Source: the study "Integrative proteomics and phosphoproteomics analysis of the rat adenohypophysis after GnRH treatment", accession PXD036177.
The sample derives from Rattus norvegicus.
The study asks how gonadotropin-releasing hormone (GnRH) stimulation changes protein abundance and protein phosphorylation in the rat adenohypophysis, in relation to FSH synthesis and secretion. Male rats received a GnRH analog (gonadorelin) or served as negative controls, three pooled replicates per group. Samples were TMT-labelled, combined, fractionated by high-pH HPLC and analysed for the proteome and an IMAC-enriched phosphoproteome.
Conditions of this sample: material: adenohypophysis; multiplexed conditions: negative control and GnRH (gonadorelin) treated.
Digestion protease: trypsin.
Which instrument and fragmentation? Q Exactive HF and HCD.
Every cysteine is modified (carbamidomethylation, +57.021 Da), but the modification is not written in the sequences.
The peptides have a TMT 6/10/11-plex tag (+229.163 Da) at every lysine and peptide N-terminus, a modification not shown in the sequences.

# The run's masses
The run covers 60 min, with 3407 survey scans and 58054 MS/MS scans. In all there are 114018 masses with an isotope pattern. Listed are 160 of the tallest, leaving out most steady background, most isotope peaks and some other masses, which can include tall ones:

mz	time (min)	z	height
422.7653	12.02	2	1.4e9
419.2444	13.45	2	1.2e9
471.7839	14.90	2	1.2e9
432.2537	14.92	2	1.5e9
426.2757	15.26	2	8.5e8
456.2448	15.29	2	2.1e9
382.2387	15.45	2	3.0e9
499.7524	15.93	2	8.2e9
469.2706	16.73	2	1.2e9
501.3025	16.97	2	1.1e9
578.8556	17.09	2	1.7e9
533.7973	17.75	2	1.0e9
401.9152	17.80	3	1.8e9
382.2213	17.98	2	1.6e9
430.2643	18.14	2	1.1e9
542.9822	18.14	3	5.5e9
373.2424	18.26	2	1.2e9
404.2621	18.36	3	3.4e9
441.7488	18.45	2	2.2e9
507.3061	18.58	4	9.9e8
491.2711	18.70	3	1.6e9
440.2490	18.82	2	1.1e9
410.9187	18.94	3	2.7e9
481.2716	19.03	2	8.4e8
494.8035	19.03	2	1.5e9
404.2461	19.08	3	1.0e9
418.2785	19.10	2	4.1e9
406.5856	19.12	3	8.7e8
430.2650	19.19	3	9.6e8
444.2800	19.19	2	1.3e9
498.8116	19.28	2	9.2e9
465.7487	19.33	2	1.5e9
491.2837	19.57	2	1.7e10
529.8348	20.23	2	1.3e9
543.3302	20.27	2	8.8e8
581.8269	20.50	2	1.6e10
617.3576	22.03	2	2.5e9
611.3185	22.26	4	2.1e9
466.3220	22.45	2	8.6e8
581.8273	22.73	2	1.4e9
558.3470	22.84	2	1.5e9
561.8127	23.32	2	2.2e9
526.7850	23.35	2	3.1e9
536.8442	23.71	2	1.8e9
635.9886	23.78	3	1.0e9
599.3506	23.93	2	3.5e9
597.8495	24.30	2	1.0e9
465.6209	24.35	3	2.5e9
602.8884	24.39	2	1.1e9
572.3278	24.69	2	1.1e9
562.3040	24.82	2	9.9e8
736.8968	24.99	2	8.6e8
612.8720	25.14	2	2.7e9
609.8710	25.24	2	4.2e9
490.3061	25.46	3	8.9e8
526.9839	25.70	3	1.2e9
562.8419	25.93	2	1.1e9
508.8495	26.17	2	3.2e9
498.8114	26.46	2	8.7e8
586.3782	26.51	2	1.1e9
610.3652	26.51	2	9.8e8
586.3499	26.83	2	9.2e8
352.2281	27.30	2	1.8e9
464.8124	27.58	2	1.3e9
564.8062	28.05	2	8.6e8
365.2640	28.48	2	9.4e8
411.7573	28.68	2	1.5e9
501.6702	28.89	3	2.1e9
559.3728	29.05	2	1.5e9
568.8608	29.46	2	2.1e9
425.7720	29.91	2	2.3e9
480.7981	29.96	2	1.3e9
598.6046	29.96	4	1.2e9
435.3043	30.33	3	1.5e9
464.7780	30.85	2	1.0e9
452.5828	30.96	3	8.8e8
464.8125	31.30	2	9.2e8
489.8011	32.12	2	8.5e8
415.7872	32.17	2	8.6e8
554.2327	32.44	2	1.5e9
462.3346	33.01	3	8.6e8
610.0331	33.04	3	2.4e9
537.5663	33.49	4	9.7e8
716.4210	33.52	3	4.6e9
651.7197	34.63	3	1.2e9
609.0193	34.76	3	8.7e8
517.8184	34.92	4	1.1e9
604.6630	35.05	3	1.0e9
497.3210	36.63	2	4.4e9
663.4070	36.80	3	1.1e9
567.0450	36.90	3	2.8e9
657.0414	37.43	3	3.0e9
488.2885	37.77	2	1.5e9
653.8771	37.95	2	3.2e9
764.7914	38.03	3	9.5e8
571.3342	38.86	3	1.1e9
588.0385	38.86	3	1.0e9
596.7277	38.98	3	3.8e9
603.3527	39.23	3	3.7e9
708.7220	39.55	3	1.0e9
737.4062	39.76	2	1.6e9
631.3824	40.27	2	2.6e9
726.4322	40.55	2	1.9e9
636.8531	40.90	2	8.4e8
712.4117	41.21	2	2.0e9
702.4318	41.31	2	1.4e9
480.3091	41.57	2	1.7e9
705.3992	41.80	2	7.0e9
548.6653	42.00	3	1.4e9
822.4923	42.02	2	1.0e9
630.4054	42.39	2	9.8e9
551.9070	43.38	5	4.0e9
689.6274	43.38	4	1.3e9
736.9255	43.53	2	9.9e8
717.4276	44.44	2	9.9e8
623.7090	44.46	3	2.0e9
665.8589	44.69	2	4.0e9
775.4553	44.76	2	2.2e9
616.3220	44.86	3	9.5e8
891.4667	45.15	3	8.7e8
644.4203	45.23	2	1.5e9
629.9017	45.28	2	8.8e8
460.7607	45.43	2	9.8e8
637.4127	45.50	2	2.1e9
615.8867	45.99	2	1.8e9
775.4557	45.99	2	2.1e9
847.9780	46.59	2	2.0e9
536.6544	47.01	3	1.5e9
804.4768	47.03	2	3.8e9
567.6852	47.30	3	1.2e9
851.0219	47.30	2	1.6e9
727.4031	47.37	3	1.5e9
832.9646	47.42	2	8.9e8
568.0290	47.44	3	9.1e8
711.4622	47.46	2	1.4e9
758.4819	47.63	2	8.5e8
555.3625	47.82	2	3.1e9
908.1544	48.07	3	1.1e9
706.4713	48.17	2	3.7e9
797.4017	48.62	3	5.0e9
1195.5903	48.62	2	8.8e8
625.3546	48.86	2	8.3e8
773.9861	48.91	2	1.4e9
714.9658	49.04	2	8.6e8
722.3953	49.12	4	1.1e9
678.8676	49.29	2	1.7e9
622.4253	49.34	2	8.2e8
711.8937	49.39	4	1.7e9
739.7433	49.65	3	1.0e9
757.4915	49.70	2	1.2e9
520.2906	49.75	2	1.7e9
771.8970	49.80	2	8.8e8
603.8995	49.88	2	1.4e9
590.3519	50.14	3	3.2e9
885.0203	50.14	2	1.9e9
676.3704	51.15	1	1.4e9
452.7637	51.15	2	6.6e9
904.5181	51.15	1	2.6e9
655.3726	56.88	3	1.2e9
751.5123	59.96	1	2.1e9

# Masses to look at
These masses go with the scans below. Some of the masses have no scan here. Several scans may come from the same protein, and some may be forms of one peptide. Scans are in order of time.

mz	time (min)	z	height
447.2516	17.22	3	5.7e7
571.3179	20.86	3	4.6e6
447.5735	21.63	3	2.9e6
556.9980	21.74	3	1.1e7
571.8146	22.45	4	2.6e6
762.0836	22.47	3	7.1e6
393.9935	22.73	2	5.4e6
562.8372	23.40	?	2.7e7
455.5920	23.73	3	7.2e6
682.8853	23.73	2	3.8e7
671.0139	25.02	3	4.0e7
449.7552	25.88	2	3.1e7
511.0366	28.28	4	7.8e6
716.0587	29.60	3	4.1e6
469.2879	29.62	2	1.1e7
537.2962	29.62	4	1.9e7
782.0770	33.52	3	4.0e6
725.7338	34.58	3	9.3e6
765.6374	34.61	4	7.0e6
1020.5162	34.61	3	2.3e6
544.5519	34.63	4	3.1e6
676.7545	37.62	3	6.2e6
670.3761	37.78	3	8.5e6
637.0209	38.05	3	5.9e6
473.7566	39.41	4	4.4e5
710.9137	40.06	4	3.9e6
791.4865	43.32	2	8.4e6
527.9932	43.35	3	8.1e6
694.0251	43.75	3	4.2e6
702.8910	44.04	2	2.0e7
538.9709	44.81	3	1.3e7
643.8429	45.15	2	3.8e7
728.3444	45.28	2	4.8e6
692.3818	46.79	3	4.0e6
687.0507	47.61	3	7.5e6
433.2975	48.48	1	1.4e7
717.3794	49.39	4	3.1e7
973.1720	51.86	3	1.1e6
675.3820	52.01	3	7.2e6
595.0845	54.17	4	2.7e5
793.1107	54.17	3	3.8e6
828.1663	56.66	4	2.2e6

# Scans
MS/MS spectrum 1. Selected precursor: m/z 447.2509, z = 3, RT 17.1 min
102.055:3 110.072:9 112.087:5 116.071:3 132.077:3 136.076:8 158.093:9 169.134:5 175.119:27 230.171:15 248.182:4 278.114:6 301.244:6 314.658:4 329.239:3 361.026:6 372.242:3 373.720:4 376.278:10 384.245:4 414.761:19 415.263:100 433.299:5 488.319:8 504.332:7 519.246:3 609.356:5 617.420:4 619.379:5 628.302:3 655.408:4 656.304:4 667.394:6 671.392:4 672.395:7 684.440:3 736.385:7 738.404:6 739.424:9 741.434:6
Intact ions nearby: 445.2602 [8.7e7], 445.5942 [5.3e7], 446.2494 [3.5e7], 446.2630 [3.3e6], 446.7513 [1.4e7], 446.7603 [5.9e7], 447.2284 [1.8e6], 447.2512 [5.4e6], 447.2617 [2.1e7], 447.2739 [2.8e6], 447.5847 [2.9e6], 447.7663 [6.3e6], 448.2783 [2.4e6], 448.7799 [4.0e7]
Ion assignments: 175.119 y1 +R, 488.319 y4 +LVT, 684.440 y6 +PV, 519.246 b2 +EC, 656.304 b3 +H, 158.093 y1-NH3, 628.302 a3, 102.055 imm. E, 110.072 imm. H, 112.087 imm. R-NH3, 230.171 cleaved tag
Peptide call: ECHPVLVTR
Conf.: fairly confident
Source protein: Transmembrane protein 130 (Tmem130, A0ABK0M060)

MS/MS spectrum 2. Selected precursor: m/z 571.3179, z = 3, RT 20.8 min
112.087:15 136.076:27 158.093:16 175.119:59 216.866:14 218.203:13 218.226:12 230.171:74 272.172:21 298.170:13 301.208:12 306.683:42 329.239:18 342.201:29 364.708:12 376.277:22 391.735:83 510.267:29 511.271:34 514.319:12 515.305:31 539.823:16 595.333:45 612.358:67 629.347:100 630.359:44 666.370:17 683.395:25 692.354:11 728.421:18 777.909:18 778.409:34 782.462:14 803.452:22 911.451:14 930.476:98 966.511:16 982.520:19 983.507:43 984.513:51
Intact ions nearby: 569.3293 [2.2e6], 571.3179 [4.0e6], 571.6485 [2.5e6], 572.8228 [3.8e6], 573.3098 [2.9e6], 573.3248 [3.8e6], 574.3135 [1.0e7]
Ion assignments: 175.119 y1 +R, 272.172 y2 +P, 612.358 y5 +PSR, 306.683 y5^2, 683.395 y6 +A, 342.201 y6^2, 782.462 y7 +V, 391.735 y7^2, 692.354 y13^2, 329.239 b1 +V, 515.305 b3 +GE, 629.347 b4 +N, 728.421 b5 +V, 930.476 b7 +SD, 158.093 y1-NH3, 595.333 y5-NH3, 298.170 y5-NH3^2, 666.370 y6-NH3, 966.511 y9-H2O, 112.087 imm. R-NH3, 230.171 cleaved tag
Peptide call: VGENVSDVAPSRPR
Conf.: confident
Source protein: Gamma-tubulin complex component 6 (Tubgcp6, A6K7J3)

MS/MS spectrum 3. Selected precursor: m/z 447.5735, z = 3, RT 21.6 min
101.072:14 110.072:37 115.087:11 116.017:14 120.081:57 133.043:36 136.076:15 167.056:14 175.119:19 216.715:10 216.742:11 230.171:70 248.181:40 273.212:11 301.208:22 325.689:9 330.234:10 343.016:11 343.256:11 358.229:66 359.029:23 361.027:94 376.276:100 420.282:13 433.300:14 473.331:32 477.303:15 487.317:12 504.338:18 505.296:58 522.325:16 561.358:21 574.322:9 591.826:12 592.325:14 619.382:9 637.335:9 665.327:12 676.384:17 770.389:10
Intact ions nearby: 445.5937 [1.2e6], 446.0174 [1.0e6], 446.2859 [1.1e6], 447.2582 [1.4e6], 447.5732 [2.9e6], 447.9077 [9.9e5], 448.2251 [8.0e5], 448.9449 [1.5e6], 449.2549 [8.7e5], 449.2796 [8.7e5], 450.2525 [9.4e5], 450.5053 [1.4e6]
Ion assignments: 376.276 y1 +K, 504.338 y2 +Q, 561.358 y3 +G, 676.384 y4 +N(deam), 358.229 b2 +GA, 505.296 b3 +F, 665.327 b4 +C, 330.234 a2, 477.303 a3, 637.335 a4, 101.072 imm. Q, 120.081 imm. F, 133.043 imm. C(cam), 230.171 cleaved tag
Peptide call: GAFCN(deam)GQK
Conf.: confident
Source protein: Inositol monophosphatase 1 (Impa1, P97697)

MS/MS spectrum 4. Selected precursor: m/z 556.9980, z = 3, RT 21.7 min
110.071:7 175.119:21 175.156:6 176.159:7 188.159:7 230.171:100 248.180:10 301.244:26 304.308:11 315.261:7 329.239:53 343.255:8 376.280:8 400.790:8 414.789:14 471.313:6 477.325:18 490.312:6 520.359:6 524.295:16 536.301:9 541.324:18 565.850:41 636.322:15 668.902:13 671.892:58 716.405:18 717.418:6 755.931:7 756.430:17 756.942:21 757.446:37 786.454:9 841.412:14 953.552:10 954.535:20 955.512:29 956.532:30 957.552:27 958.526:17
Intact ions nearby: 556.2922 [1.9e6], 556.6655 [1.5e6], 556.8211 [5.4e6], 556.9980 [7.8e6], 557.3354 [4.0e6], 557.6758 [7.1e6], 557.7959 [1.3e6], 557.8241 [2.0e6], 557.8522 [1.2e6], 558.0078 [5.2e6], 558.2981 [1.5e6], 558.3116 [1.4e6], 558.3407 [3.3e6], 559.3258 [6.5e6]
Ion assignments: 175.119 y1 +R, 841.412 y9, 343.255 b1 +L, 471.313 b2 +Q, 414.789 b3^2 +K, 668.902 b9^2, 315.261 a1, 230.171 cleaved tag
Peptide call: LQKPADPGAASR
Conf.: fairly confident
Source protein: Zinc finger CCCH-type containing 4 (Zc3h4, A0ABK0LRT7)

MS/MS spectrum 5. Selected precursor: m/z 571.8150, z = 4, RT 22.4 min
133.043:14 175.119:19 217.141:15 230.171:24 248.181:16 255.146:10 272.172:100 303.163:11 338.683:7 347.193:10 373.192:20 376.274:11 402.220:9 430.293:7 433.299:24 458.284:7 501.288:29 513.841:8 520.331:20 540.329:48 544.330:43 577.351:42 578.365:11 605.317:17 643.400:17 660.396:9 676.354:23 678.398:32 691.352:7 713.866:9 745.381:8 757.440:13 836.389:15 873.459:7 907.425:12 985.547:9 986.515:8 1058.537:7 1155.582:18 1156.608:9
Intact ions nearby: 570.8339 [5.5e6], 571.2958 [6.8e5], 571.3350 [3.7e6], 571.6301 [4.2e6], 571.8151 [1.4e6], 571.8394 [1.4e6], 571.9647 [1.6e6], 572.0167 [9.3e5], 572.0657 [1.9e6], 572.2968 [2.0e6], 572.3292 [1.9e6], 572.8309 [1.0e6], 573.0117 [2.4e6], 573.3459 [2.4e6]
Ion assignments: 175.119 y1 +R, 272.172 y2 +P, 544.330 b3 +TVN, 643.400 b4 +V, 757.440 b5 +N, 255.146 y2-NH3, 230.171 cleaved tag
Peptide call: TVNVNTPGQSEKPSDPR
Conf.: fairly confident
Source protein: Zinc finger CCCH-type containing 4 (Zc3h4, A0ABK0LRT7)

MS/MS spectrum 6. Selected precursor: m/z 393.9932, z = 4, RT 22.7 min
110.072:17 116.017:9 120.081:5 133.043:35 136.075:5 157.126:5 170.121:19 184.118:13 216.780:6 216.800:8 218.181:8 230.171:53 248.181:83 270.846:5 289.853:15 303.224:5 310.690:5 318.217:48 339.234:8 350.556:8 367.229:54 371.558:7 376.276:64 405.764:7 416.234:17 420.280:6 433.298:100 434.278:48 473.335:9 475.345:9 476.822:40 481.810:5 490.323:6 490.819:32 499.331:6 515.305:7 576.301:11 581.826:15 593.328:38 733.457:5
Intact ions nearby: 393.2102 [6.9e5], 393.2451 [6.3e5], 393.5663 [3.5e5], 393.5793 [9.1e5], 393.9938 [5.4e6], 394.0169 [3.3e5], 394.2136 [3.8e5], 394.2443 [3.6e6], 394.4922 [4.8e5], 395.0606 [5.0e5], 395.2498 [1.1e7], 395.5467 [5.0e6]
Ion assignments: no ion series assigned
Peptide call: unknown

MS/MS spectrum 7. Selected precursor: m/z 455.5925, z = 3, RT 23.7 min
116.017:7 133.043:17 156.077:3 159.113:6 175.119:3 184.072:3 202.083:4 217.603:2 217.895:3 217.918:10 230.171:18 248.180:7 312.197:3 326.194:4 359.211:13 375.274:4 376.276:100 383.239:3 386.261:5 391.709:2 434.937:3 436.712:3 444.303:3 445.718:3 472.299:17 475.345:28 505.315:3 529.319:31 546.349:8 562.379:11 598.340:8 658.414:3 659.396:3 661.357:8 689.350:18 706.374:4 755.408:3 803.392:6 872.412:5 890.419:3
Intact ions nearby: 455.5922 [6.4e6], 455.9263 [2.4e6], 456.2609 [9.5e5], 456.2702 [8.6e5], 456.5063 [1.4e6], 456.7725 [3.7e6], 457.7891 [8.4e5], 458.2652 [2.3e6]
Ion assignments: 376.276 y1 +K, 475.345 y2 +V, 562.379 y3 +S, 359.211 b1 +E, 472.299 b2 +L, 529.319 b3 +G, 689.350 b4 +C, 803.392 b5 +N, 890.419 b6 +S, 658.414 y4-H2O, 659.396 y4-NH3, 872.412 b6-H2O, 444.303 a2, 661.357 a4, 184.072 NS-H2O internal, 202.083 NS internal, 133.043 imm. C(cam), 230.171 cleaved tag
Peptide call: ELGCNSVK
Conf.: confident
Source protein: protein-ribulosamine 3-kinase (Fn3krp, F7F739)

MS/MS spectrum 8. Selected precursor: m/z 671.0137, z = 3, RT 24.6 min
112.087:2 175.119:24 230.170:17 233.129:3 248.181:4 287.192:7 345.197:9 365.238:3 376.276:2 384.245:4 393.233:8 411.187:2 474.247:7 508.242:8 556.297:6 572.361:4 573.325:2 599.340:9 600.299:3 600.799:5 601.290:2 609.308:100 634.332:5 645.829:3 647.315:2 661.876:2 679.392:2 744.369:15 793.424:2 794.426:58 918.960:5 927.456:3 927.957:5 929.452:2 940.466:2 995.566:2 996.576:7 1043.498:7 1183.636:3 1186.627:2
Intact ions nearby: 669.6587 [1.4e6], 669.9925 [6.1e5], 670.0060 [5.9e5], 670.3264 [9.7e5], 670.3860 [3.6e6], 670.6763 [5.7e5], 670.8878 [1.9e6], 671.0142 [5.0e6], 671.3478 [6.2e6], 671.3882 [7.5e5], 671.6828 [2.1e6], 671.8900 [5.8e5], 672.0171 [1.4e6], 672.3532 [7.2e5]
Ion assignments: 175.119 y1 +R, 647.315 y5, 744.369 y6 +P, 609.308 y10^2, 287.192 b1 +G, 384.245 b2 +P, 679.392 b5 +PPT, 794.426 b6 +D, 634.332 b10^2, 918.960 b15^2, 940.466 y8-NH3, 600.299 y10-H2O^2, 600.799 y10-NH3^2, 411.187 PPTD internal, 474.247 PYGR internal, 508.242 PPPTD internal, 112.087 imm. R-NH3, 230.170 cleaved tag
Peptide call: GPPPTDPYGRPPPYDR
Conf.: fairly confident
Source protein: Cleavage and polyadenylation specificity factor subunit 6 (Cpsf6, A6IGS9)

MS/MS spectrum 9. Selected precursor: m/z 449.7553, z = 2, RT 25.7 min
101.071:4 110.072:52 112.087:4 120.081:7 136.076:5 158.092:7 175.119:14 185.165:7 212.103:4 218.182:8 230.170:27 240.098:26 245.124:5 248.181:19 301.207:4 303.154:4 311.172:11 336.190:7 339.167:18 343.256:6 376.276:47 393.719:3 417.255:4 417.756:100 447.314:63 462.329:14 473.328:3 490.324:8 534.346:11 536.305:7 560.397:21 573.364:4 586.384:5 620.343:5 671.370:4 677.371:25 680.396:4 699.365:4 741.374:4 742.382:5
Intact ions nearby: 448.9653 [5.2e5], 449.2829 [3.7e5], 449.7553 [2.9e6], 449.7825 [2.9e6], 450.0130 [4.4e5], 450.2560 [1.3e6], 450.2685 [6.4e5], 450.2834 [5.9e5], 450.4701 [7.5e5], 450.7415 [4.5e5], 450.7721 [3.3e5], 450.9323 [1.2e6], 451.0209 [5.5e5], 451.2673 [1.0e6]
Ion assignments: no ion series assigned
Peptide call: no peptide assigned

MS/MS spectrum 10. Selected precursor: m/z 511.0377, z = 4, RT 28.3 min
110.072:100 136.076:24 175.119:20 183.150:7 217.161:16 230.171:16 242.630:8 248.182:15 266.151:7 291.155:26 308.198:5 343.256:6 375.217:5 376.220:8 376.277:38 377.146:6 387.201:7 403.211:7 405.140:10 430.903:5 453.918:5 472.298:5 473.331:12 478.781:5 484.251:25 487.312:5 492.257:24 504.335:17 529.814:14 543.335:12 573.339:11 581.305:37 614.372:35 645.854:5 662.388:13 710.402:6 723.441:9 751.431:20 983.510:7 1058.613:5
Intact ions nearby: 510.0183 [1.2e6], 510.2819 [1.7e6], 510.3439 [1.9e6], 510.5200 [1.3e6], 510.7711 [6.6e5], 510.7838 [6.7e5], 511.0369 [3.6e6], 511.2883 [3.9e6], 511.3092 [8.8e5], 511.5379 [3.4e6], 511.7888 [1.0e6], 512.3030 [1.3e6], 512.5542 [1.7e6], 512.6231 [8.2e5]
Ion assignments: 175.119 y1 +R, 387.201 y3 +PD, 484.251 y4 +P, 242.630 y4^2, 581.305 y5 +P, 291.155 y5^2, 983.510 y9, 492.257 y9^2, 645.854 y12^2 +PPL, 430.903 y12^3, 343.256 b1 +L, 472.298 b2 +E, 543.335 b3 +A, 614.372 b4 +A, 751.431 b5 +H, 376.220 b5^2, 1058.613 b8 +PPL, 529.814 b8^2, 662.388 b11^2 +PPA, 723.441 a5, 266.151 PPA internal, 308.198 PPL internal, 403.211 AHPP internal, 573.339 PPLPPA internal, 110.072 imm. H, 230.171 cleaved tag
Peptide call: LEAAHPPLPPAHPPPDR
Conf.: confident
Source protein: Cyclin-K (Ccnk, A1L1L5)

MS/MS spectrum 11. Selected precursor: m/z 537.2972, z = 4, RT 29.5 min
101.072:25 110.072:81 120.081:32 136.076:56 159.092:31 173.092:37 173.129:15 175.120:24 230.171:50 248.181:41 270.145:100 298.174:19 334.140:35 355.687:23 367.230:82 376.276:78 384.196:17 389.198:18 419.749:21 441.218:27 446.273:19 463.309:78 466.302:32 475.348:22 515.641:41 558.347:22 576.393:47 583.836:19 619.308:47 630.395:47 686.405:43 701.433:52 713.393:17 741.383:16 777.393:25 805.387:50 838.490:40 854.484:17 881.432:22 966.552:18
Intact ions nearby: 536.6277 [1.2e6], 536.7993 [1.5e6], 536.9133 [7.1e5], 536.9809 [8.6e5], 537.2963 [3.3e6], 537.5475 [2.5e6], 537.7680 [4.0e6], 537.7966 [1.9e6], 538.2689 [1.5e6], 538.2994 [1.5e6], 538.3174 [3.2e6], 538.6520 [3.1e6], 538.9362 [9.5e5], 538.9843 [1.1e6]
Ion assignments: 175.120 y1 +R, 446.273 y4 +SAL, 630.395 y6 +AL, 701.433 y7 +A, 838.490 y8 +H, 419.749 y8^2, 966.552 y9 +Q, 583.836 y11^2 +TV, 367.230 b1 +H, 466.302 b2 +V, 298.174 b3^2 +E, 355.687 b4^2 +D, 384.196 b5^2 +G, 881.432 b6 +N, 441.218 b6^2, 101.072 imm. Q, 110.072 imm. H, 230.171 cleaved tag
Peptide call: HVEDGNVTVQHAALSALR
Conf.: confident
Source protein: Rap1 GTPase-GDP dissociation stimulator 1 (Rap1gds1, A0A0G2K1D2)

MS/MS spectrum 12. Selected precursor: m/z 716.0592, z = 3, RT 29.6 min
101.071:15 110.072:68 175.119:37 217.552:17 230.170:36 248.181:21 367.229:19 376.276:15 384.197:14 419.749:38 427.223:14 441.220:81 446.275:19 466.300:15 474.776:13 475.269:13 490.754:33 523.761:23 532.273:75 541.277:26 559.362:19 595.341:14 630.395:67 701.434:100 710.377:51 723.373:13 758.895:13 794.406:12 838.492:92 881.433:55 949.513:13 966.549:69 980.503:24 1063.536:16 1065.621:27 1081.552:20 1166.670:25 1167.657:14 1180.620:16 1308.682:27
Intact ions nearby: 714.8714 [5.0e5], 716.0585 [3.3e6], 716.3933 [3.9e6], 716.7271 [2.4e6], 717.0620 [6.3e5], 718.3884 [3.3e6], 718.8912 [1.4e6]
The same neutral mass as scan 11, at another charge and at about the same time. The peaks in common include scan 11's b6^2, y1, y4, y6, y7, y8, y8^2 and y9.
Ion assignments: 175.119 y1 +R, 446.275 y4 +SAL, 559.362 y5 +L, 630.395 y6 +A, 701.434 y7 +A, 838.492 y8 +H, 419.749 y8^2, 966.549 y9 +Q, 1065.621 y10 +V, 1166.670 y11 +T, 367.229 b1 +H, 466.300 b2 +V, 595.341 b3 +E, 710.377 b4 +D, 384.197 b5^2 +G, 881.433 b6 +N, 441.220 b6^2, 980.503 b7 +V, 490.754 b7^2, 1081.552 b8 +T, 541.277 b8^2, 1180.620 b9 +V, 1308.682 b10 +Q, 723.373 b11^2 +H, 758.895 b12^2 +A, 794.406 b13^2 +A, 474.776 y9-H2O^2, 475.269 y9-NH3^2, 1063.536 b8-H2O, 532.273 b8-H2O^2, 101.071 imm. Q, 110.072 imm. H, 230.170 cleaved tag
Peptide call: HVEDGNVTVQHAALSALR
Conf.: confident
Source protein: Rap1 GTPase-GDP dissociation stimulator 1 (Rap1gds1, A0A0G2K1D2)

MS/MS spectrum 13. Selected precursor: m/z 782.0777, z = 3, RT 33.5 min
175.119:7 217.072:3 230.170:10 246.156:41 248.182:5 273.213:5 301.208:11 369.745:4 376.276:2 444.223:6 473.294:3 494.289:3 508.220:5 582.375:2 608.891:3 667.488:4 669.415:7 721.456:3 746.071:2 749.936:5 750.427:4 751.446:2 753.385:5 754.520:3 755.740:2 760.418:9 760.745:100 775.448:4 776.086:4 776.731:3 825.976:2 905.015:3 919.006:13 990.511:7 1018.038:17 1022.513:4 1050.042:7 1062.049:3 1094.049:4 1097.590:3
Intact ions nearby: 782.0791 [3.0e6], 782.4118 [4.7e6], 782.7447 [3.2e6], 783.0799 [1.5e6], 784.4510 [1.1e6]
Ion assignments: 175.119 y1 +R, 246.156 y2 +A, 508.220 y4 +M(ox)D, 1022.513 y20^2, 301.208 b1 +A, 369.745 b5^2, 775.448 b14^2, 825.976 b15^2 +T, 919.006 b17^2 +AD, 1050.042 b19^2 +M(ox)D, 444.223 y4-CH4SO, 990.511 y20-CH4SO^2, 721.456 b5-NH3, 273.213 a1, 760.745 prec-CH4SO^3, 230.170 cleaved tag
Peptide call: APAIRPGGTLGLSETADM(ox)DAR
Conf.: fairly confident
Source protein: Tankyrase 1 binding protein 1 (Tnks1bp1, D3ZF26)

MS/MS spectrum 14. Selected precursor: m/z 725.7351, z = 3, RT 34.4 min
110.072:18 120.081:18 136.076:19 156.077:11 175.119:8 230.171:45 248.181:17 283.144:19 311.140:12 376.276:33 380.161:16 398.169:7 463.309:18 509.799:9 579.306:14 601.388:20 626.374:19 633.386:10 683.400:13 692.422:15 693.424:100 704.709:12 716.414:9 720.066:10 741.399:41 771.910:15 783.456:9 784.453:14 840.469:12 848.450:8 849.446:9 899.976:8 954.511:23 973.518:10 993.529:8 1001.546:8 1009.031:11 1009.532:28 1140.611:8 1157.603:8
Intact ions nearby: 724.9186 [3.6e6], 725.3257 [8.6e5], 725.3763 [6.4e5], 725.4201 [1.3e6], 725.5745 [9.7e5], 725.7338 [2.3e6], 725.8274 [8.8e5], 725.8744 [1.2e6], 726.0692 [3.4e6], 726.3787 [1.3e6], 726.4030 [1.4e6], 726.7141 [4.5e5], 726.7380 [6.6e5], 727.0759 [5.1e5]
Ion assignments: 376.276 y1 +K, 1157.603 y8, 579.306 y8^2, 899.976 y14^2, 509.799 b7^2, 771.910 b12^2, 120.081 imm. F, 230.171 cleaved tag
Peptide call: FSEGVLRPPSQDQEK
Conf.: fairly confident
Source protein: Tankyrase 1 binding protein 1 (Tnks1bp1, D3ZF26)

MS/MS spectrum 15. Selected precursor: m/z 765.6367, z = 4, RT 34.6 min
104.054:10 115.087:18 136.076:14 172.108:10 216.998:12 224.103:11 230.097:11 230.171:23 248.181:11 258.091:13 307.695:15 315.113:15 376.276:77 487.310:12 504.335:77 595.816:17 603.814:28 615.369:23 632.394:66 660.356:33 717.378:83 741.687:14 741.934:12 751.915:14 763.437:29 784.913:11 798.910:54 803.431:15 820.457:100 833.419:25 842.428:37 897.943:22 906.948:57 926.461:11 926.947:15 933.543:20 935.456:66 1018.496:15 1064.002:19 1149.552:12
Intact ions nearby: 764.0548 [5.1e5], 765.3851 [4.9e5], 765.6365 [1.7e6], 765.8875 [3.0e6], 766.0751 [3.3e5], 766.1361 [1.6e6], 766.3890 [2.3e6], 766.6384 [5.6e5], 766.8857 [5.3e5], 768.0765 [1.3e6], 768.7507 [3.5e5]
Ion assignments: 376.276 y1 +K, 504.335 y2 +Q, 632.394 y3 +Q, 763.437 y4 +M, 820.457 y5 +G, 933.543 y6 +L, 595.816 y8^2 +PC, 603.814 b6^2, 660.356 b7^2 +L, 717.378 b8^2 +N, 798.910 b9^2 +Y, 842.428 b10^2 +S, 906.948 b11^2 +E, 935.456 b12^2 +G, 1064.002 b14^2 +PC, 487.310 y2-NH3, 615.369 y3-NH3, 803.431 y5-NH3, 833.419 b10-H2O^2, 897.943 b11-H2O^2, 926.461 b12-H2O^2, 926.947 b12-NH3^2, 230.097 PC-CO internal, 258.091 PC internal, 315.113 GPC internal, 104.054 imm. M, 136.076 imm. Y, 230.171 cleaved tag
Peptide call: KEDSCQLNYSEGPCLGMQQK
Conf.: confident
Source protein: Protein AMBP (Ambp, Q64240)

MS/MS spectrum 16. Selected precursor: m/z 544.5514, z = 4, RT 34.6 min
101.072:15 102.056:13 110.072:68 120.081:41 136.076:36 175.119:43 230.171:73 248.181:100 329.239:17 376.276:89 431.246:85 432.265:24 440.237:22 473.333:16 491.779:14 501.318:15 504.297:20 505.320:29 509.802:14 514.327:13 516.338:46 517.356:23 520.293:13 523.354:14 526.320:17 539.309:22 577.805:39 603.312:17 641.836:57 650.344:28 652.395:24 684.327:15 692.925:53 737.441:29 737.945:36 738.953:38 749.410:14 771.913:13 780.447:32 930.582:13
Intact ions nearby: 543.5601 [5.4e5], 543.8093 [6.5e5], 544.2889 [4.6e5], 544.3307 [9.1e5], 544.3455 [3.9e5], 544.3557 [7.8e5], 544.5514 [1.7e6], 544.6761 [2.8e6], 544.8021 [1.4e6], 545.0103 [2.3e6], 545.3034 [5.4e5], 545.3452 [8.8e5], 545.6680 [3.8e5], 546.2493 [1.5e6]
The same neutral mass as scan 14, in a different charge state and at about the same time. The peaks in common include that scan's b7^2, b12^2 and y1.
Ion assignments: 376.276 y1 +K, 505.320 y2 +E, 650.344 b4, 749.410 b5 +V, 509.802 b7^2 +LR, 771.913 b12^2, 101.072 imm. Q, 102.056 imm. E, 120.081 imm. F, 230.171 cleaved tag
Peptide call: FSEGVLRPPSQDQEK
Conf.: fairly confident
Source protein: Tankyrase 1 binding protein 1 (Tnks1bp1, D3ZF26)

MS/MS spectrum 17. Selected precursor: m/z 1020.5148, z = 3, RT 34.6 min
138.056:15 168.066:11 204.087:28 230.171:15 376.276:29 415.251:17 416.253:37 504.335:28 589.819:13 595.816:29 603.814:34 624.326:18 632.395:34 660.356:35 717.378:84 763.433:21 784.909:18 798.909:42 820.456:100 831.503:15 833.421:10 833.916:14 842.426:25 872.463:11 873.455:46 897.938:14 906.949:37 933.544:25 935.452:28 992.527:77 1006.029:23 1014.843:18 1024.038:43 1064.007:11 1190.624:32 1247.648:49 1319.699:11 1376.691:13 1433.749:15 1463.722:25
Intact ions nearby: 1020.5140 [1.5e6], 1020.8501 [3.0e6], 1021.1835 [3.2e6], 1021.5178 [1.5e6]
Same neutral mass as scan 15, at another charge and at about the same time. Recurring here: that scan's b14^2, y1, y2, y3, y4, y5, y6 and y8^2.
Ion assignments: 376.276 y1 +K, 504.335 y2 +Q, 632.395 y3 +Q, 763.433 y4 +M, 820.456 y5 +G, 933.544 y6 +L, 1190.624 y8 +PC, 595.816 y8^2, 1247.648 y9 +G, 624.326 y9^2, 1376.691 y10 +E, 1463.722 y11 +S, 831.503 b3 +KED, 416.253 b3^2, 603.814 b6^2 +SCQ, 1319.699 b7 +L, 660.356 b7^2, 1433.749 b8 +N, 717.378 b8^2, 798.909 b9^2 +Y, 842.426 b10^2 +S, 906.949 b11^2 +E, 935.452 b12^2 +G, 1064.007 b14^2 +PC, 833.421 b10-H2O^2, 833.916 b10-NH3^2, 897.938 b11-H2O^2, 1014.843 prec-NH3^3, 230.171 cleaved tag
Peptide call: KEDSCQLNYSEGPCLGMQQK
Conf.: confident
Source protein: Protein AMBP (Ambp, Q64240)

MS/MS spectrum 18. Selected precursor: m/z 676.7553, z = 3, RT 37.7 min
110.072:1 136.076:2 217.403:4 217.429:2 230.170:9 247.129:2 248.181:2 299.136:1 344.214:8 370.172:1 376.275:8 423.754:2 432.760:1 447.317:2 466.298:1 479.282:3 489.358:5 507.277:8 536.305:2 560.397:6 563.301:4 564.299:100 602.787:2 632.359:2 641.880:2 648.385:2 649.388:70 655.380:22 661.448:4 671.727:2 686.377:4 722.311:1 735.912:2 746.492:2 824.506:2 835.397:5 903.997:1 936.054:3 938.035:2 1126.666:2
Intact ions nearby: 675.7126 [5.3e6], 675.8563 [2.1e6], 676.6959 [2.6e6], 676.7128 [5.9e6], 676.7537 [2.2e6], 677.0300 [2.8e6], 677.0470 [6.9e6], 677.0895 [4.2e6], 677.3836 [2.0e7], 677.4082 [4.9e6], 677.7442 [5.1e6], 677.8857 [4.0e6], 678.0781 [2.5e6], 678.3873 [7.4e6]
Ion assignments: 376.275 y1 +K, 489.358 y2 +I, 746.492 y5 +SAV, 1126.666 y9, 641.880 b8^2, 230.170 cleaved tag
Peptide call: FAPKPPADSAVIK
Conf.: leaning
Source protein: Pleckstrin homology domain containing A1 (Plekha1, A0A8I5ZUX8), if the peptide is right

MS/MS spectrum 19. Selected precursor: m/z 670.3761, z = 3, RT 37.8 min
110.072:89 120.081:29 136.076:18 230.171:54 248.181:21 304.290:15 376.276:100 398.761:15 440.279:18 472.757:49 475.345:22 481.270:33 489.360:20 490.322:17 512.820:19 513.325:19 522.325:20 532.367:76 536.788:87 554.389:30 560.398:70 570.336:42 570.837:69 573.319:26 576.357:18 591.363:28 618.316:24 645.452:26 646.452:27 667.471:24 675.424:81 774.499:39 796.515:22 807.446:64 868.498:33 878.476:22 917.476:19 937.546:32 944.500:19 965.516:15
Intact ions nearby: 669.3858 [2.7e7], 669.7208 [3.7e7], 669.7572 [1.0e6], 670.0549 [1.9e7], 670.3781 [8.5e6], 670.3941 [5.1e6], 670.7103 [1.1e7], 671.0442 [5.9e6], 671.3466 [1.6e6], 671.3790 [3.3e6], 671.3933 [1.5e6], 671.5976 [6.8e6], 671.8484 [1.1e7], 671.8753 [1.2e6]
Ion assignments: 376.276 y1 +K, 489.360 y2 +I, 560.398 y3 +A, 675.424 y4 +N(deam), 774.499 y5 +V, 937.546 y6 +Y, 807.446 b5, 944.500 b6 +H, 472.757 b6^2, 536.788 b7^2 +Q, 618.316 b8^2 +Y, 513.325 b3-H2O, 110.072 imm. H, 120.081 imm. F, 136.076 imm. Y, 230.171 cleaved tag
Peptide call: VTTFEHQYVN(deam)AIK
Conf.: confident
Source protein: Guanine nucleotide-binding protein subunit alpha-11 (Gna11, Q9JID2)

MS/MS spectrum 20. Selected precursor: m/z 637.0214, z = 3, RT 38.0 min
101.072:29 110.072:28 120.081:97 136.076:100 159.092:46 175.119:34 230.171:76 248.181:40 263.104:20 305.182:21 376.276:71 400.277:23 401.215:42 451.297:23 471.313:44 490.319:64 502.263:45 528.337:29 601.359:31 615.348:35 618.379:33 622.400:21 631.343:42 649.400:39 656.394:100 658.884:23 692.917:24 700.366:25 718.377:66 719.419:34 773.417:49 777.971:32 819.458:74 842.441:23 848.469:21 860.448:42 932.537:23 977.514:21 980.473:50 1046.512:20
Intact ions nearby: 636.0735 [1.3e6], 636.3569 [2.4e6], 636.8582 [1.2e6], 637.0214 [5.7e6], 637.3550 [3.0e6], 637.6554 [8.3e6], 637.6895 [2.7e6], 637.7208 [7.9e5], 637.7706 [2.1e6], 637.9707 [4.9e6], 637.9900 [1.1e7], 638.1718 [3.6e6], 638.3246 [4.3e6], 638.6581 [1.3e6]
Ion assignments: 376.276 y1 +K, 490.319 y2 +N, 618.379 y3 +Q, 719.419 y4 +T, 848.469 y5 +E, 977.514 y6 +E, 400.277 b2 +AV, 528.337 b3 +Q, 656.394 b4 +Q, 819.458 b5 +Y, 932.537 b6 +L, 631.343 prec-NH3^3, 101.072 imm. Q, 136.076 imm. Y, 230.171 cleaved tag
Peptide call: AVQQYLEETQNK
Conf.: confident
Source protein: A-kinase anchor protein 7 isoforms delta and gamma (Akap7, Q6JP77)
Likely co-fragmented peptide: IQCSFDASGTLTPER/3 at m/z 637.66, with 175.119 y1, 401.215 y3, 471.313 b2, 502.263 y4, 615.348 y5, 718.377 b4, 773.417 y7, 860.448 y8, 980.473 b6, 1046.512 y10

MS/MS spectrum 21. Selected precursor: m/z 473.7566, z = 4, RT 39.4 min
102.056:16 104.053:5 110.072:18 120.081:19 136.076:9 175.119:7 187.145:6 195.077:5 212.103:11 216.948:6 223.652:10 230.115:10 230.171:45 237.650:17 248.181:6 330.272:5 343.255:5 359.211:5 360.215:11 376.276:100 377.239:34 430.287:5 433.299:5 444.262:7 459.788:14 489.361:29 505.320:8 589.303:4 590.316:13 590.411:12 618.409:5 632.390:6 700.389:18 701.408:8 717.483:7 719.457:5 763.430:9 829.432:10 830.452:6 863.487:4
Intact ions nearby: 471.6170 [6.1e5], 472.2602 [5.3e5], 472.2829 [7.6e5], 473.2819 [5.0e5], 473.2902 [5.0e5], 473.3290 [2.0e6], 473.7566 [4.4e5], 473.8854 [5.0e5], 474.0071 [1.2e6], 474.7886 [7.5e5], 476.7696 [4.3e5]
Ion assignments: 376.276 y1 +K, 505.320 y2 +E, 863.487 y5 +PNF, 430.287 b2 +VT, 590.316 b3 +C, 102.056 imm. E, 120.081 imm. F, 230.171 cleaved tag
Peptide call: VTCIDPNPNFEK
Conf.: fairly confident
Source protein: Thiol methyltransferase 1A (Tmt1a, Q3KRE2)

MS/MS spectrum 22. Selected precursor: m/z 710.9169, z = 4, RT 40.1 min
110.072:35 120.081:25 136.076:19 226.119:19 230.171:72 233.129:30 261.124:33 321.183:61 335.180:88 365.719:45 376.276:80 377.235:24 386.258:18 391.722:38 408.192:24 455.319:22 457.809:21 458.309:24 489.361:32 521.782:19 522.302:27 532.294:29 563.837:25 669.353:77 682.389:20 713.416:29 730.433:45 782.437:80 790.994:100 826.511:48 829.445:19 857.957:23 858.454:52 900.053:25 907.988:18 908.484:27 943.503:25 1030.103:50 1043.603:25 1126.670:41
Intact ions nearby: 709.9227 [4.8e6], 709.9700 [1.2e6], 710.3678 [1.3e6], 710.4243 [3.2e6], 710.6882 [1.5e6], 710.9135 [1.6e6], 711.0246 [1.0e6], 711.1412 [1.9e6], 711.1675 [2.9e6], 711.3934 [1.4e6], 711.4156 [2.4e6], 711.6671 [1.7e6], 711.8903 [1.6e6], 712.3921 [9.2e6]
Ion assignments: 376.276 y1 +K, 489.361 y2 +I, 1126.670 y9, 563.837 y9^2, 790.994 y11^2 +PK, 826.511 y12^2 +A, 900.053 y13^2 +F, 1030.103 y15^2 +PY, 532.294 b3 +SQS, 669.353 b4 +H, 335.180 b4^2, 782.437 b5 +L, 391.722 b5^2, 521.782 b7^2 +PY, 233.129 PY-CO internal, 261.124 PY internal, 408.192 PYF internal, 455.319 PK internal, 110.072 imm. H, 120.081 imm. F, 136.076 imm. Y, 230.171 cleaved tag
Peptide call: SQSHLPYFAPKPPADSAVIK
Conf.: fairly confident
Source protein: Pleckstrin homology domain containing A1 (Plekha1, A0A8I5ZUX8)

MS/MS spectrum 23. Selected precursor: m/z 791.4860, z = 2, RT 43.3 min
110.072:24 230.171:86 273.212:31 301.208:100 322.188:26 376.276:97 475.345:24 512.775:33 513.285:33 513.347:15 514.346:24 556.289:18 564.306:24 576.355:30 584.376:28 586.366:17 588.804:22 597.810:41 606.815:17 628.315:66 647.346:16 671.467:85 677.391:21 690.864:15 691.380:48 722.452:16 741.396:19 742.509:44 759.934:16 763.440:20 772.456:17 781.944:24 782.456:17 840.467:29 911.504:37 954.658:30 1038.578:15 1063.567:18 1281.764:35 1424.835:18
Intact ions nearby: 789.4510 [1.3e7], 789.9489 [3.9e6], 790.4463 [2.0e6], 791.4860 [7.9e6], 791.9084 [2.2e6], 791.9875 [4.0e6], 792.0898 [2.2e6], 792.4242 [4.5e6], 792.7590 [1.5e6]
Ion assignments: 376.276 y1 +K, 475.345 y2 +V, 671.467 y4 +PV, 742.509 y5 +A, 954.658 y7 +LV, 1281.764 y10 +PDD, 301.208 b1 +A, 513.285 b3 +PD, 628.315 b4 +D, 741.396 b5 +L, 840.467 b6 +V, 911.504 b7 +A, 273.212 a1, 230.171 cleaved tag
Peptide call: APDDLVAPVVK
Conf.: confident
Source protein: U4/U6 small nuclear ribonucleoprotein Prp4 (Prpf4, D4A7J8)

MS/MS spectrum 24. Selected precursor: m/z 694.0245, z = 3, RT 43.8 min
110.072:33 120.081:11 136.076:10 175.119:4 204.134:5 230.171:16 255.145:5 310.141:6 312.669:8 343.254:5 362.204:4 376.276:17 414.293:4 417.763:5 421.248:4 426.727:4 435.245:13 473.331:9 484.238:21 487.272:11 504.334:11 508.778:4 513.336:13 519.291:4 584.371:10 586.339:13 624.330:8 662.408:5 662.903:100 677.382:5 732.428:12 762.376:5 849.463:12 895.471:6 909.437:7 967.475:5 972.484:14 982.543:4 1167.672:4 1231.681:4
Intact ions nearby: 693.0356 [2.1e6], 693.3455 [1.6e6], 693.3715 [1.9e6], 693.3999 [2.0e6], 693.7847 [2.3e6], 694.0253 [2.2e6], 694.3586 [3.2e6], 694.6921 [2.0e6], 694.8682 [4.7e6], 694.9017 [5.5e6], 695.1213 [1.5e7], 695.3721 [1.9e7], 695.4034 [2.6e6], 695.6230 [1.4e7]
Ion assignments: 175.119 y1 +R, 519.291 y5, 762.376 y7 +QD, 909.437 y8 +F, 586.339 b4, 895.471 b7 +PPD, 120.081 imm. F, 136.076 imm. Y, 230.171 cleaved tag
Peptide call: SPTAPPDLYFQDSGLSR
Conf.: fairly confident
Source protein: Monoacylglycerol lipase ABHD2 (Abhd2, A0A0G2K337)

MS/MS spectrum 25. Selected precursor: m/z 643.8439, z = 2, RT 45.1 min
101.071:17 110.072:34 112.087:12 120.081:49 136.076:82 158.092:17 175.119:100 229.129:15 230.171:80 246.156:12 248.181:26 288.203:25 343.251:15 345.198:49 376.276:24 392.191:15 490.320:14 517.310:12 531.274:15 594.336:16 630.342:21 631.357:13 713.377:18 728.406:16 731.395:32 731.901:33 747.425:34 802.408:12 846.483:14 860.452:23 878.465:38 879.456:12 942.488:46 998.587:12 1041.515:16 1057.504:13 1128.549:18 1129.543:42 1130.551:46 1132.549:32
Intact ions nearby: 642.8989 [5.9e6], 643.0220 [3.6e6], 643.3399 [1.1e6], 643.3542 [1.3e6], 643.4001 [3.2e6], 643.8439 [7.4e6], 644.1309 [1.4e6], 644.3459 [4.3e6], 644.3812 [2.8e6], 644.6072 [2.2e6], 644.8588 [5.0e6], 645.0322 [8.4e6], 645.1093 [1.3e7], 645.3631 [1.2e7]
Ion assignments: 175.119 y1 +R, 246.156 y2 +A, 942.488 y7, 345.198 b1 +D, 531.274 b2 +W, 630.342 b3 +V, 731.395 b4 +T, 878.465 b5 +F, 1041.515 b6 +Y, 158.092 y1-NH3, 229.129 y2-NH3, 392.191 y3-NH3, 713.377 b4-H2O, 860.452 b5-H2O, 112.087 imm. R-NH3, 120.081 imm. F, 136.076 imm. Y, 230.171 cleaved tag
Peptide call: DWVTFYAR
Conf.: confident
Source protein: protein-ribulosamine 3-kinase (Fn3krp, F7F739)

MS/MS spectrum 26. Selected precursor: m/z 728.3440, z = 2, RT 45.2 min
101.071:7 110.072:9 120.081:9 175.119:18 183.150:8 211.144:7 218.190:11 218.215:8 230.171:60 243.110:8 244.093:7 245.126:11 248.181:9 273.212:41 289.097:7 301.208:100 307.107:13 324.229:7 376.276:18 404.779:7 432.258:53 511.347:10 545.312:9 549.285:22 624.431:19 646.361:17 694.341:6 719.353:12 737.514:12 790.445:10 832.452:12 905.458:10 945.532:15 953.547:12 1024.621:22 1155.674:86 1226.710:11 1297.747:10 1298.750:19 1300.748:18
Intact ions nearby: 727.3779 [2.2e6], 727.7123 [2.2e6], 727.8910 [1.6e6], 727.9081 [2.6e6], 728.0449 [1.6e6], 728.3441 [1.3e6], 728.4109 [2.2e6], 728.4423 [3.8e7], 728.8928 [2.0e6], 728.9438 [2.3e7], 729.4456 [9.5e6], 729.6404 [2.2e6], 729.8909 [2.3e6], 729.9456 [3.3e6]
Ion assignments: 307.107 y2 +CQ, 549.285 b3 +GFD, 905.458 b7, 289.097 y2-H2O, 101.071 imm. Q, 120.081 imm. F, 230.171 cleaved tag
Peptide call: GFDPTASPFCQ
Conf.: tentative
Source protein: Zinc finger CCCH-type containing 4 (Zc3h4, A0ABK0LRT7), if the peptide is right
Likely co-fragmented peptide: APILIATDVASR/2 at m/z 728.44, with 175.119 y1, 432.258 y4, 511.347 b3, 624.431 b4, 737.514 b5, 832.452 y8, 945.532 y9, 1024.621 b8, 1155.674 y11

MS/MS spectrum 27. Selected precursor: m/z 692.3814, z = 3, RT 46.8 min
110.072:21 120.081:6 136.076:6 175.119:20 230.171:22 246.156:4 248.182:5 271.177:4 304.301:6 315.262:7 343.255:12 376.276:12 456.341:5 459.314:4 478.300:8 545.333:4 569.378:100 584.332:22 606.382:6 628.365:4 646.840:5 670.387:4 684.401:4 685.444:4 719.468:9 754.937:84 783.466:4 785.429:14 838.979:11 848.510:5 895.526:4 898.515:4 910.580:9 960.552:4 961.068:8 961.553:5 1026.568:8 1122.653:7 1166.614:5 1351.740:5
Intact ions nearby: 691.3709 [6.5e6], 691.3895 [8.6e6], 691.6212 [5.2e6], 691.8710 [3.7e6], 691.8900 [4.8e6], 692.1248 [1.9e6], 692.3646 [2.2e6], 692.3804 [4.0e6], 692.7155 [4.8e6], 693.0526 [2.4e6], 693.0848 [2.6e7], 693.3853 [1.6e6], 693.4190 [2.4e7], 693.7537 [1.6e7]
Ion assignments: 376.276 y1 +K, 783.466 y4 +LFM(ox), 785.429 b5, 898.515 b6 +L, 1026.568 b7 +Q, 646.840 b9^2 +HE, 459.314 y2-CH4SO, 606.382 y3-CH4SO, 719.468 y4-CH4SO, 848.510 y5-CH4SO, 110.072 imm. H, 120.081 imm. F, 230.171 cleaved tag
Peptide call: ETPLDLQHELFM(ox)K
Conf.: confident
Source protein: Chitobiosyldiphosphodolichol beta-mannosyltransferase (Alg1, D4A5S6)

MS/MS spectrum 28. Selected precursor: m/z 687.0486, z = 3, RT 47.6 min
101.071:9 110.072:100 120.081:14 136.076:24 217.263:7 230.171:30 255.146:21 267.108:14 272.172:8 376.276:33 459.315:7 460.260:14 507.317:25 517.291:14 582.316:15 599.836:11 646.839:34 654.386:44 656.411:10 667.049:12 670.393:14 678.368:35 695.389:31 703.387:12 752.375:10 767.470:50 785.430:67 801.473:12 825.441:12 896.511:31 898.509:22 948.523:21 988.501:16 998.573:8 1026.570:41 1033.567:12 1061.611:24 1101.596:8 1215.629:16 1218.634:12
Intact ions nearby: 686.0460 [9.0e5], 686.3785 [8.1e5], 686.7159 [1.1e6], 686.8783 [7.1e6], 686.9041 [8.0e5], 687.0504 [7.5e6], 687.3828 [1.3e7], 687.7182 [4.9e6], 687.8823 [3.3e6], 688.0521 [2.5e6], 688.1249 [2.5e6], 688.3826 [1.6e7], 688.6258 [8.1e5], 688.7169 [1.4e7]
Against scan 27, the neutral mass is about 16.00 Da lighter. The peaks in common include scan 27's b5, b6, b7, b9^2 and y1. Moved by the same mass: scan 27's y4 to 767.470.
Ion assignments: 376.276 y1 +K, 507.317 y2 +M, 654.386 y3 +F, 767.470 y4 +L, 896.511 y5 +E, 1033.567 y6 +H, 517.291 y6^2, 460.260 b2 +ET, 670.393 b4 +PL, 785.430 b5 +D, 898.509 b6 +L, 1026.570 b7 +Q, 582.316 b8^2 +H, 646.839 b9^2 +E, 703.387 b10^2 +L, 998.573 a7, 267.108 HE internal, 101.071 imm. Q, 110.072 imm. H, 120.081 imm. F, 230.171 cleaved tag
Peptide call: ETPLDLQHELFMK
Conf.: confident
Source protein: Chitobiosyldiphosphodolichol beta-mannosyltransferase (Alg1, D4A5S6)

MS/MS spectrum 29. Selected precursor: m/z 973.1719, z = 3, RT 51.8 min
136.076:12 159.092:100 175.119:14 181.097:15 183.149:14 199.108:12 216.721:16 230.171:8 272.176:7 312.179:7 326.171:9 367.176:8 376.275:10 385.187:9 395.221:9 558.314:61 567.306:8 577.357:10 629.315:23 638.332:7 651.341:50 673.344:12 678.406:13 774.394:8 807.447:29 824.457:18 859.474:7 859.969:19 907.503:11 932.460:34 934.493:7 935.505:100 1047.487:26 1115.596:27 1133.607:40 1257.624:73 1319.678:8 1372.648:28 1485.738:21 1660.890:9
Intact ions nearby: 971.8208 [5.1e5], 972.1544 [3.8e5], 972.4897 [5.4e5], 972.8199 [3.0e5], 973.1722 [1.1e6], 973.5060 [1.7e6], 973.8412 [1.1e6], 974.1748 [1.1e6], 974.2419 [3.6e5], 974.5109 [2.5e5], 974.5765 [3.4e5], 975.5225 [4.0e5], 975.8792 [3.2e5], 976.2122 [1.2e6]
Ion assignments: 175.119 y1 +R, 312.179 y2 +H, 558.314 y4 +FV, 673.344 y5 +N(deam), 774.394 y6 +T, 932.460 y8 +GT, 1047.487 y9 +D, 1257.624 y11 +PI, 629.315 y11^2, 1372.648 y12 +D, 1485.738 y13 +I, 577.357 b3 +TVF, 678.406 b4 +T, 807.447 b5 +E, 935.505 b6 +Q, 1133.607 b8 +PT, 1319.678 b9 +W, 1660.890 b12 +IID, 1115.596 b8-H2O, 181.097 PT-H2O internal, 199.108 PT internal, 326.171 IDP internal, 367.176 PTW-H2O internal, 385.187 PTW internal, 159.092 imm. W, 230.171 cleaved tag
Peptide call: TVFTEQPTWIIDPIDGTTN(deam)FVHR
Conf.: confident
Source protein: Inositol monophosphatase 1 (Impa1, P97697)

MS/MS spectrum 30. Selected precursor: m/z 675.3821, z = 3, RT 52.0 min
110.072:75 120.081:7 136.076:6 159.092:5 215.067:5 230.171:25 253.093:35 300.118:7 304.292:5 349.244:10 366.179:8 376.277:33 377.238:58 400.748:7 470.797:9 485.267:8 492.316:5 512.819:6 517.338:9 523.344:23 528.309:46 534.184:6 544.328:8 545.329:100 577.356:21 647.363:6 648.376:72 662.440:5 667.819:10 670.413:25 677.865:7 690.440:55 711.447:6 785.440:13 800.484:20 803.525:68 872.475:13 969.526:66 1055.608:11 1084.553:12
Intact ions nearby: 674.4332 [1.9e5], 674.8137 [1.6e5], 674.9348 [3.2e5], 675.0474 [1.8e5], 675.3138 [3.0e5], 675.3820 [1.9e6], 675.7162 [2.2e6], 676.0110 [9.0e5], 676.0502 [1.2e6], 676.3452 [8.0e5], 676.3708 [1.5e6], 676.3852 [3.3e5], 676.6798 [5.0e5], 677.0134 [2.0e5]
Ion assignments: 376.277 y1 +K, 523.344 y2 +F, 670.413 y3 +F, 785.440 y4 +D, 872.475 y5 +S, 969.526 y6 +P, 485.267 y6^2, 1084.553 y7 +D, 577.356 b3 +LSF, 690.440 b4 +L, 803.525 b5 +L, 470.797 b6^2 +H, 1055.608 b7 +D, 528.309 b7^2, 677.865 b10^2 +PSD, 253.093 HD internal, 300.118 DPS internal, 366.179 LHD internal, 110.072 imm. H, 120.081 imm. F, 230.171 cleaved tag
Peptide call: LSFLLHDPSDFFK
Conf.: confident
Source protein: Transmembrane protein 130 (Tmem130, A0ABK0M060)

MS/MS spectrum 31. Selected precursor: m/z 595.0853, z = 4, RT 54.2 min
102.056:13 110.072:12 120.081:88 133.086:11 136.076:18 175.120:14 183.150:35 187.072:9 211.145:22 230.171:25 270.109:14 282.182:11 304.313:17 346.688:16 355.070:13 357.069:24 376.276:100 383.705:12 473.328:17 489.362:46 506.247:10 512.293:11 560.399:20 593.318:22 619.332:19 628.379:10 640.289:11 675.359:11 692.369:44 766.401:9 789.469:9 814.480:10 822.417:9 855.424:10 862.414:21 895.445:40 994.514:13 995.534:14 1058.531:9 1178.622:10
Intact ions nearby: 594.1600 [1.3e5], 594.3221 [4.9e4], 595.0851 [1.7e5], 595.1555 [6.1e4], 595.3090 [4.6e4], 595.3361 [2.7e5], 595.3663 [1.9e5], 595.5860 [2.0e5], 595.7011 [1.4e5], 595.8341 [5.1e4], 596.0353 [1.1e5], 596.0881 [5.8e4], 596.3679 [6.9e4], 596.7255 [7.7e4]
Ion assignments: 376.276 y1 +K, 489.362 y2 +I, 560.399 y3 +A, 789.469 y5 +ND, 506.247 b2 +EM(ox), 619.332 b3 +I, 766.401 b4 +F, 895.445 b5 +E, 994.514 b6 +V, 183.150 PL-CO internal, 187.072 DA internal, 211.145 PL internal, 282.182 LAP internal, 102.056 imm. E, 120.081 imm. F, 230.171 cleaved tag
Peptide call: EM(ox)IFEVLAPLAENDAIK
Conf.: confident
Source protein: Rap1 GTPase-GDP dissociation stimulator 1 (Rap1gds1, A0A0G2K1D2)

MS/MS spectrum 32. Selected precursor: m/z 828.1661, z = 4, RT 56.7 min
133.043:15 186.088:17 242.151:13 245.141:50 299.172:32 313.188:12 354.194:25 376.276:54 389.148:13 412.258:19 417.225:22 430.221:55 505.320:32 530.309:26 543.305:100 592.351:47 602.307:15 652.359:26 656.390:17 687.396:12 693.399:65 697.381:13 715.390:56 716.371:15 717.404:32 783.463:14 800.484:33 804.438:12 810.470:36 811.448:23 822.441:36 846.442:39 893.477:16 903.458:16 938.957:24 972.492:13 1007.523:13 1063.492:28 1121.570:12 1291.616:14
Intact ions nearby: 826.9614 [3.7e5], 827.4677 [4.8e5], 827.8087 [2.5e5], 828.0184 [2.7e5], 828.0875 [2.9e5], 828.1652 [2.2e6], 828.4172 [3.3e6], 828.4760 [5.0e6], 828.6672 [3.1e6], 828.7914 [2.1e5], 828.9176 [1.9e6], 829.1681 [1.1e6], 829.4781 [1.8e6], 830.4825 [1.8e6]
Ion assignments: 376.276 y1 +K, 505.320 y2 +E, 592.351 y3 +S, 693.399 y4 +T, 822.441 y5 +E, 893.477 y6 +A, 1007.523 y7 +N, 1121.570 y8 +N, 717.404 b5, 846.442 b6 +E, 903.458 b7 +G, 1063.492 b8 +C, 1291.616 b10 +LD, 804.438 y5-H2O, 313.188 LQA internal, 389.148 CLD internal, 133.043 imm. C(cam)
Peptide call: TEGSLEGCLDCLLQALAQNNAETSEK
Conf.: confident
Source protein: Rap1 GTPase-GDP dissociation stimulator 1 (Rap1gds1, A0A0G2K1D2)

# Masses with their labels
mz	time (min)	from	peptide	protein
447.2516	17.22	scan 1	ECHPVLVTR	Tmem130
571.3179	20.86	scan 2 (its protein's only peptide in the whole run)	VGENVSDVAPSRPR	Tubgcp6 (rests on one peptide)
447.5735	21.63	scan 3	GAFCN(deam)GQK	Impa1
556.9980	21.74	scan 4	LQKPADPGAASR	Zc3h4
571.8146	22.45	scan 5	TVNVNTPGQSEKPSDPR	Zc3h4
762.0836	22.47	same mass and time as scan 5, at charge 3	TVNVNTPGQSEKPSDPR	Zc3h4
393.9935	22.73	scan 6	unlabelled	-
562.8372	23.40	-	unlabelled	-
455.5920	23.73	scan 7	ELGCNSVK	Fn3krp
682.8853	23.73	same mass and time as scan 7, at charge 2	ELGCNSVK	Fn3krp
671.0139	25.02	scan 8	GPPPTDPYGRPPPYDR	Cpsf6
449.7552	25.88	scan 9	unlabelled	-
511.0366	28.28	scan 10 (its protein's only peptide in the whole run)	LEAAHPPLPPAHPPPDR	Ccnk (rests on one peptide)
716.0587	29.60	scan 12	HVEDGNVTVQHAALSALR	Rap1gds1
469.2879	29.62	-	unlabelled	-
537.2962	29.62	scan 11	HVEDGNVTVQHAALSALR	Rap1gds1
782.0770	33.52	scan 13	APAIRPGGTLGLSETADM(ox)DAR	Tnks1bp1
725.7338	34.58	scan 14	FSEGVLRPPSQDQEK	Tnks1bp1
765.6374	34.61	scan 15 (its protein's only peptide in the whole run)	KEDSCQLNYSEGPCLGMQQK	Ambp (rests on one peptide)
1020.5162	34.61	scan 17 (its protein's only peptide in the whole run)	KEDSCQLNYSEGPCLGMQQK	Ambp (rests on one peptide)
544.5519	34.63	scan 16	FSEGVLRPPSQDQEK	Tnks1bp1
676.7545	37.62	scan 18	FAPKPPADSAVIK (uncertain)	Plekha1, if the peptide is right
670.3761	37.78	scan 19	VTTFEHQYVN(deam)AIK	Gna11
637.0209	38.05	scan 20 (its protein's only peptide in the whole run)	AVQQYLEETQNK	Akap7 (rests on one peptide)
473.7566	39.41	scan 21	VTCIDPNPNFEK	Tmt1a
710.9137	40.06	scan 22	SQSHLPYFAPKPPADSAVIK	Plekha1
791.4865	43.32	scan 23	APDDLVAPVVK	Prpf4
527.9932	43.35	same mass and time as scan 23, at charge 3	APDDLVAPVVK	Prpf4
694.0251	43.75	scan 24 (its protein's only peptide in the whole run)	SPTAPPDLYFQDSGLSR	Abhd2 (rests on one peptide)
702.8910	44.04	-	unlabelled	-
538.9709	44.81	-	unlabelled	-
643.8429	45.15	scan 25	DWVTFYAR	Fn3krp
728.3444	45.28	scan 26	GFDPTASPFCQ (only a guess)	Zc3h4, if the peptide is right
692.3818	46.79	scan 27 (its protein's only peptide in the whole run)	ETPLDLQHELFM(ox)K	Alg1 (rests on one peptide)
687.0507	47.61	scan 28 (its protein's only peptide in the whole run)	ETPLDLQHELFMK	Alg1 (rests on one peptide)
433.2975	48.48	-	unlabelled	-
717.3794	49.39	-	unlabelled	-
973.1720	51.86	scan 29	TVFTEQPTWIIDPIDGTTN(deam)FVHR	Impa1
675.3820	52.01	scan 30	LSFLLHDPSDFFK	Tmem130
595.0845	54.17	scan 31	EM(ox)IFEVLAPLAENDAIK	Rap1gds1
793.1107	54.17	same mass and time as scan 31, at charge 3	EM(ox)IFEVLAPLAENDAIK	Rap1gds1
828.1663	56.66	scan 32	TEGSLEGCLDCLLQALAQNNAETSEK	Rap1gds1

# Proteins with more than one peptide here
- Scans 1 and 30: 2 peptides of Transmembrane protein 130 (Tmem130, A0ABK0M060). These scans cover residues 183-195 and 312-320 of its 446 residues.
- Scans 3 and 29: 2 peptides of Inositol monophosphatase 1 (Impa1, P97697). These scans cover residues 79-101 and 138-145 of its 277 residues.
- Scans 4 and 5: 2 peptides of Zinc finger CCCH-type containing 4 (Zc3h4, A0ABK0LRT7). These scans cover residues 976-992 and 1002-1013 of its 1222 residues. Scan 26 may belong here too.
- Scans 7 and 25: 2 peptides of protein-ribulosamine 3-kinase (Fn3krp, F7F739). These scans cover residues 534-541 and 689-696 of its 835 residues.
- Scans 11, 12, 31 and 32: 3 peptides of Rap1 GTPase-GDP dissociation stimulator 1 (Rap1gds1, A0A0G2K1D2). These scans cover residues 19-44, 242-258 and 369-386 of its 607 residues.
- Scans 13, 14 and 16: 2 peptides of Tankyrase 1 binding protein 1 (Tnks1bp1, D3ZF26). These scans cover residues 422-436 and 1561-1581 of its 1705 residues.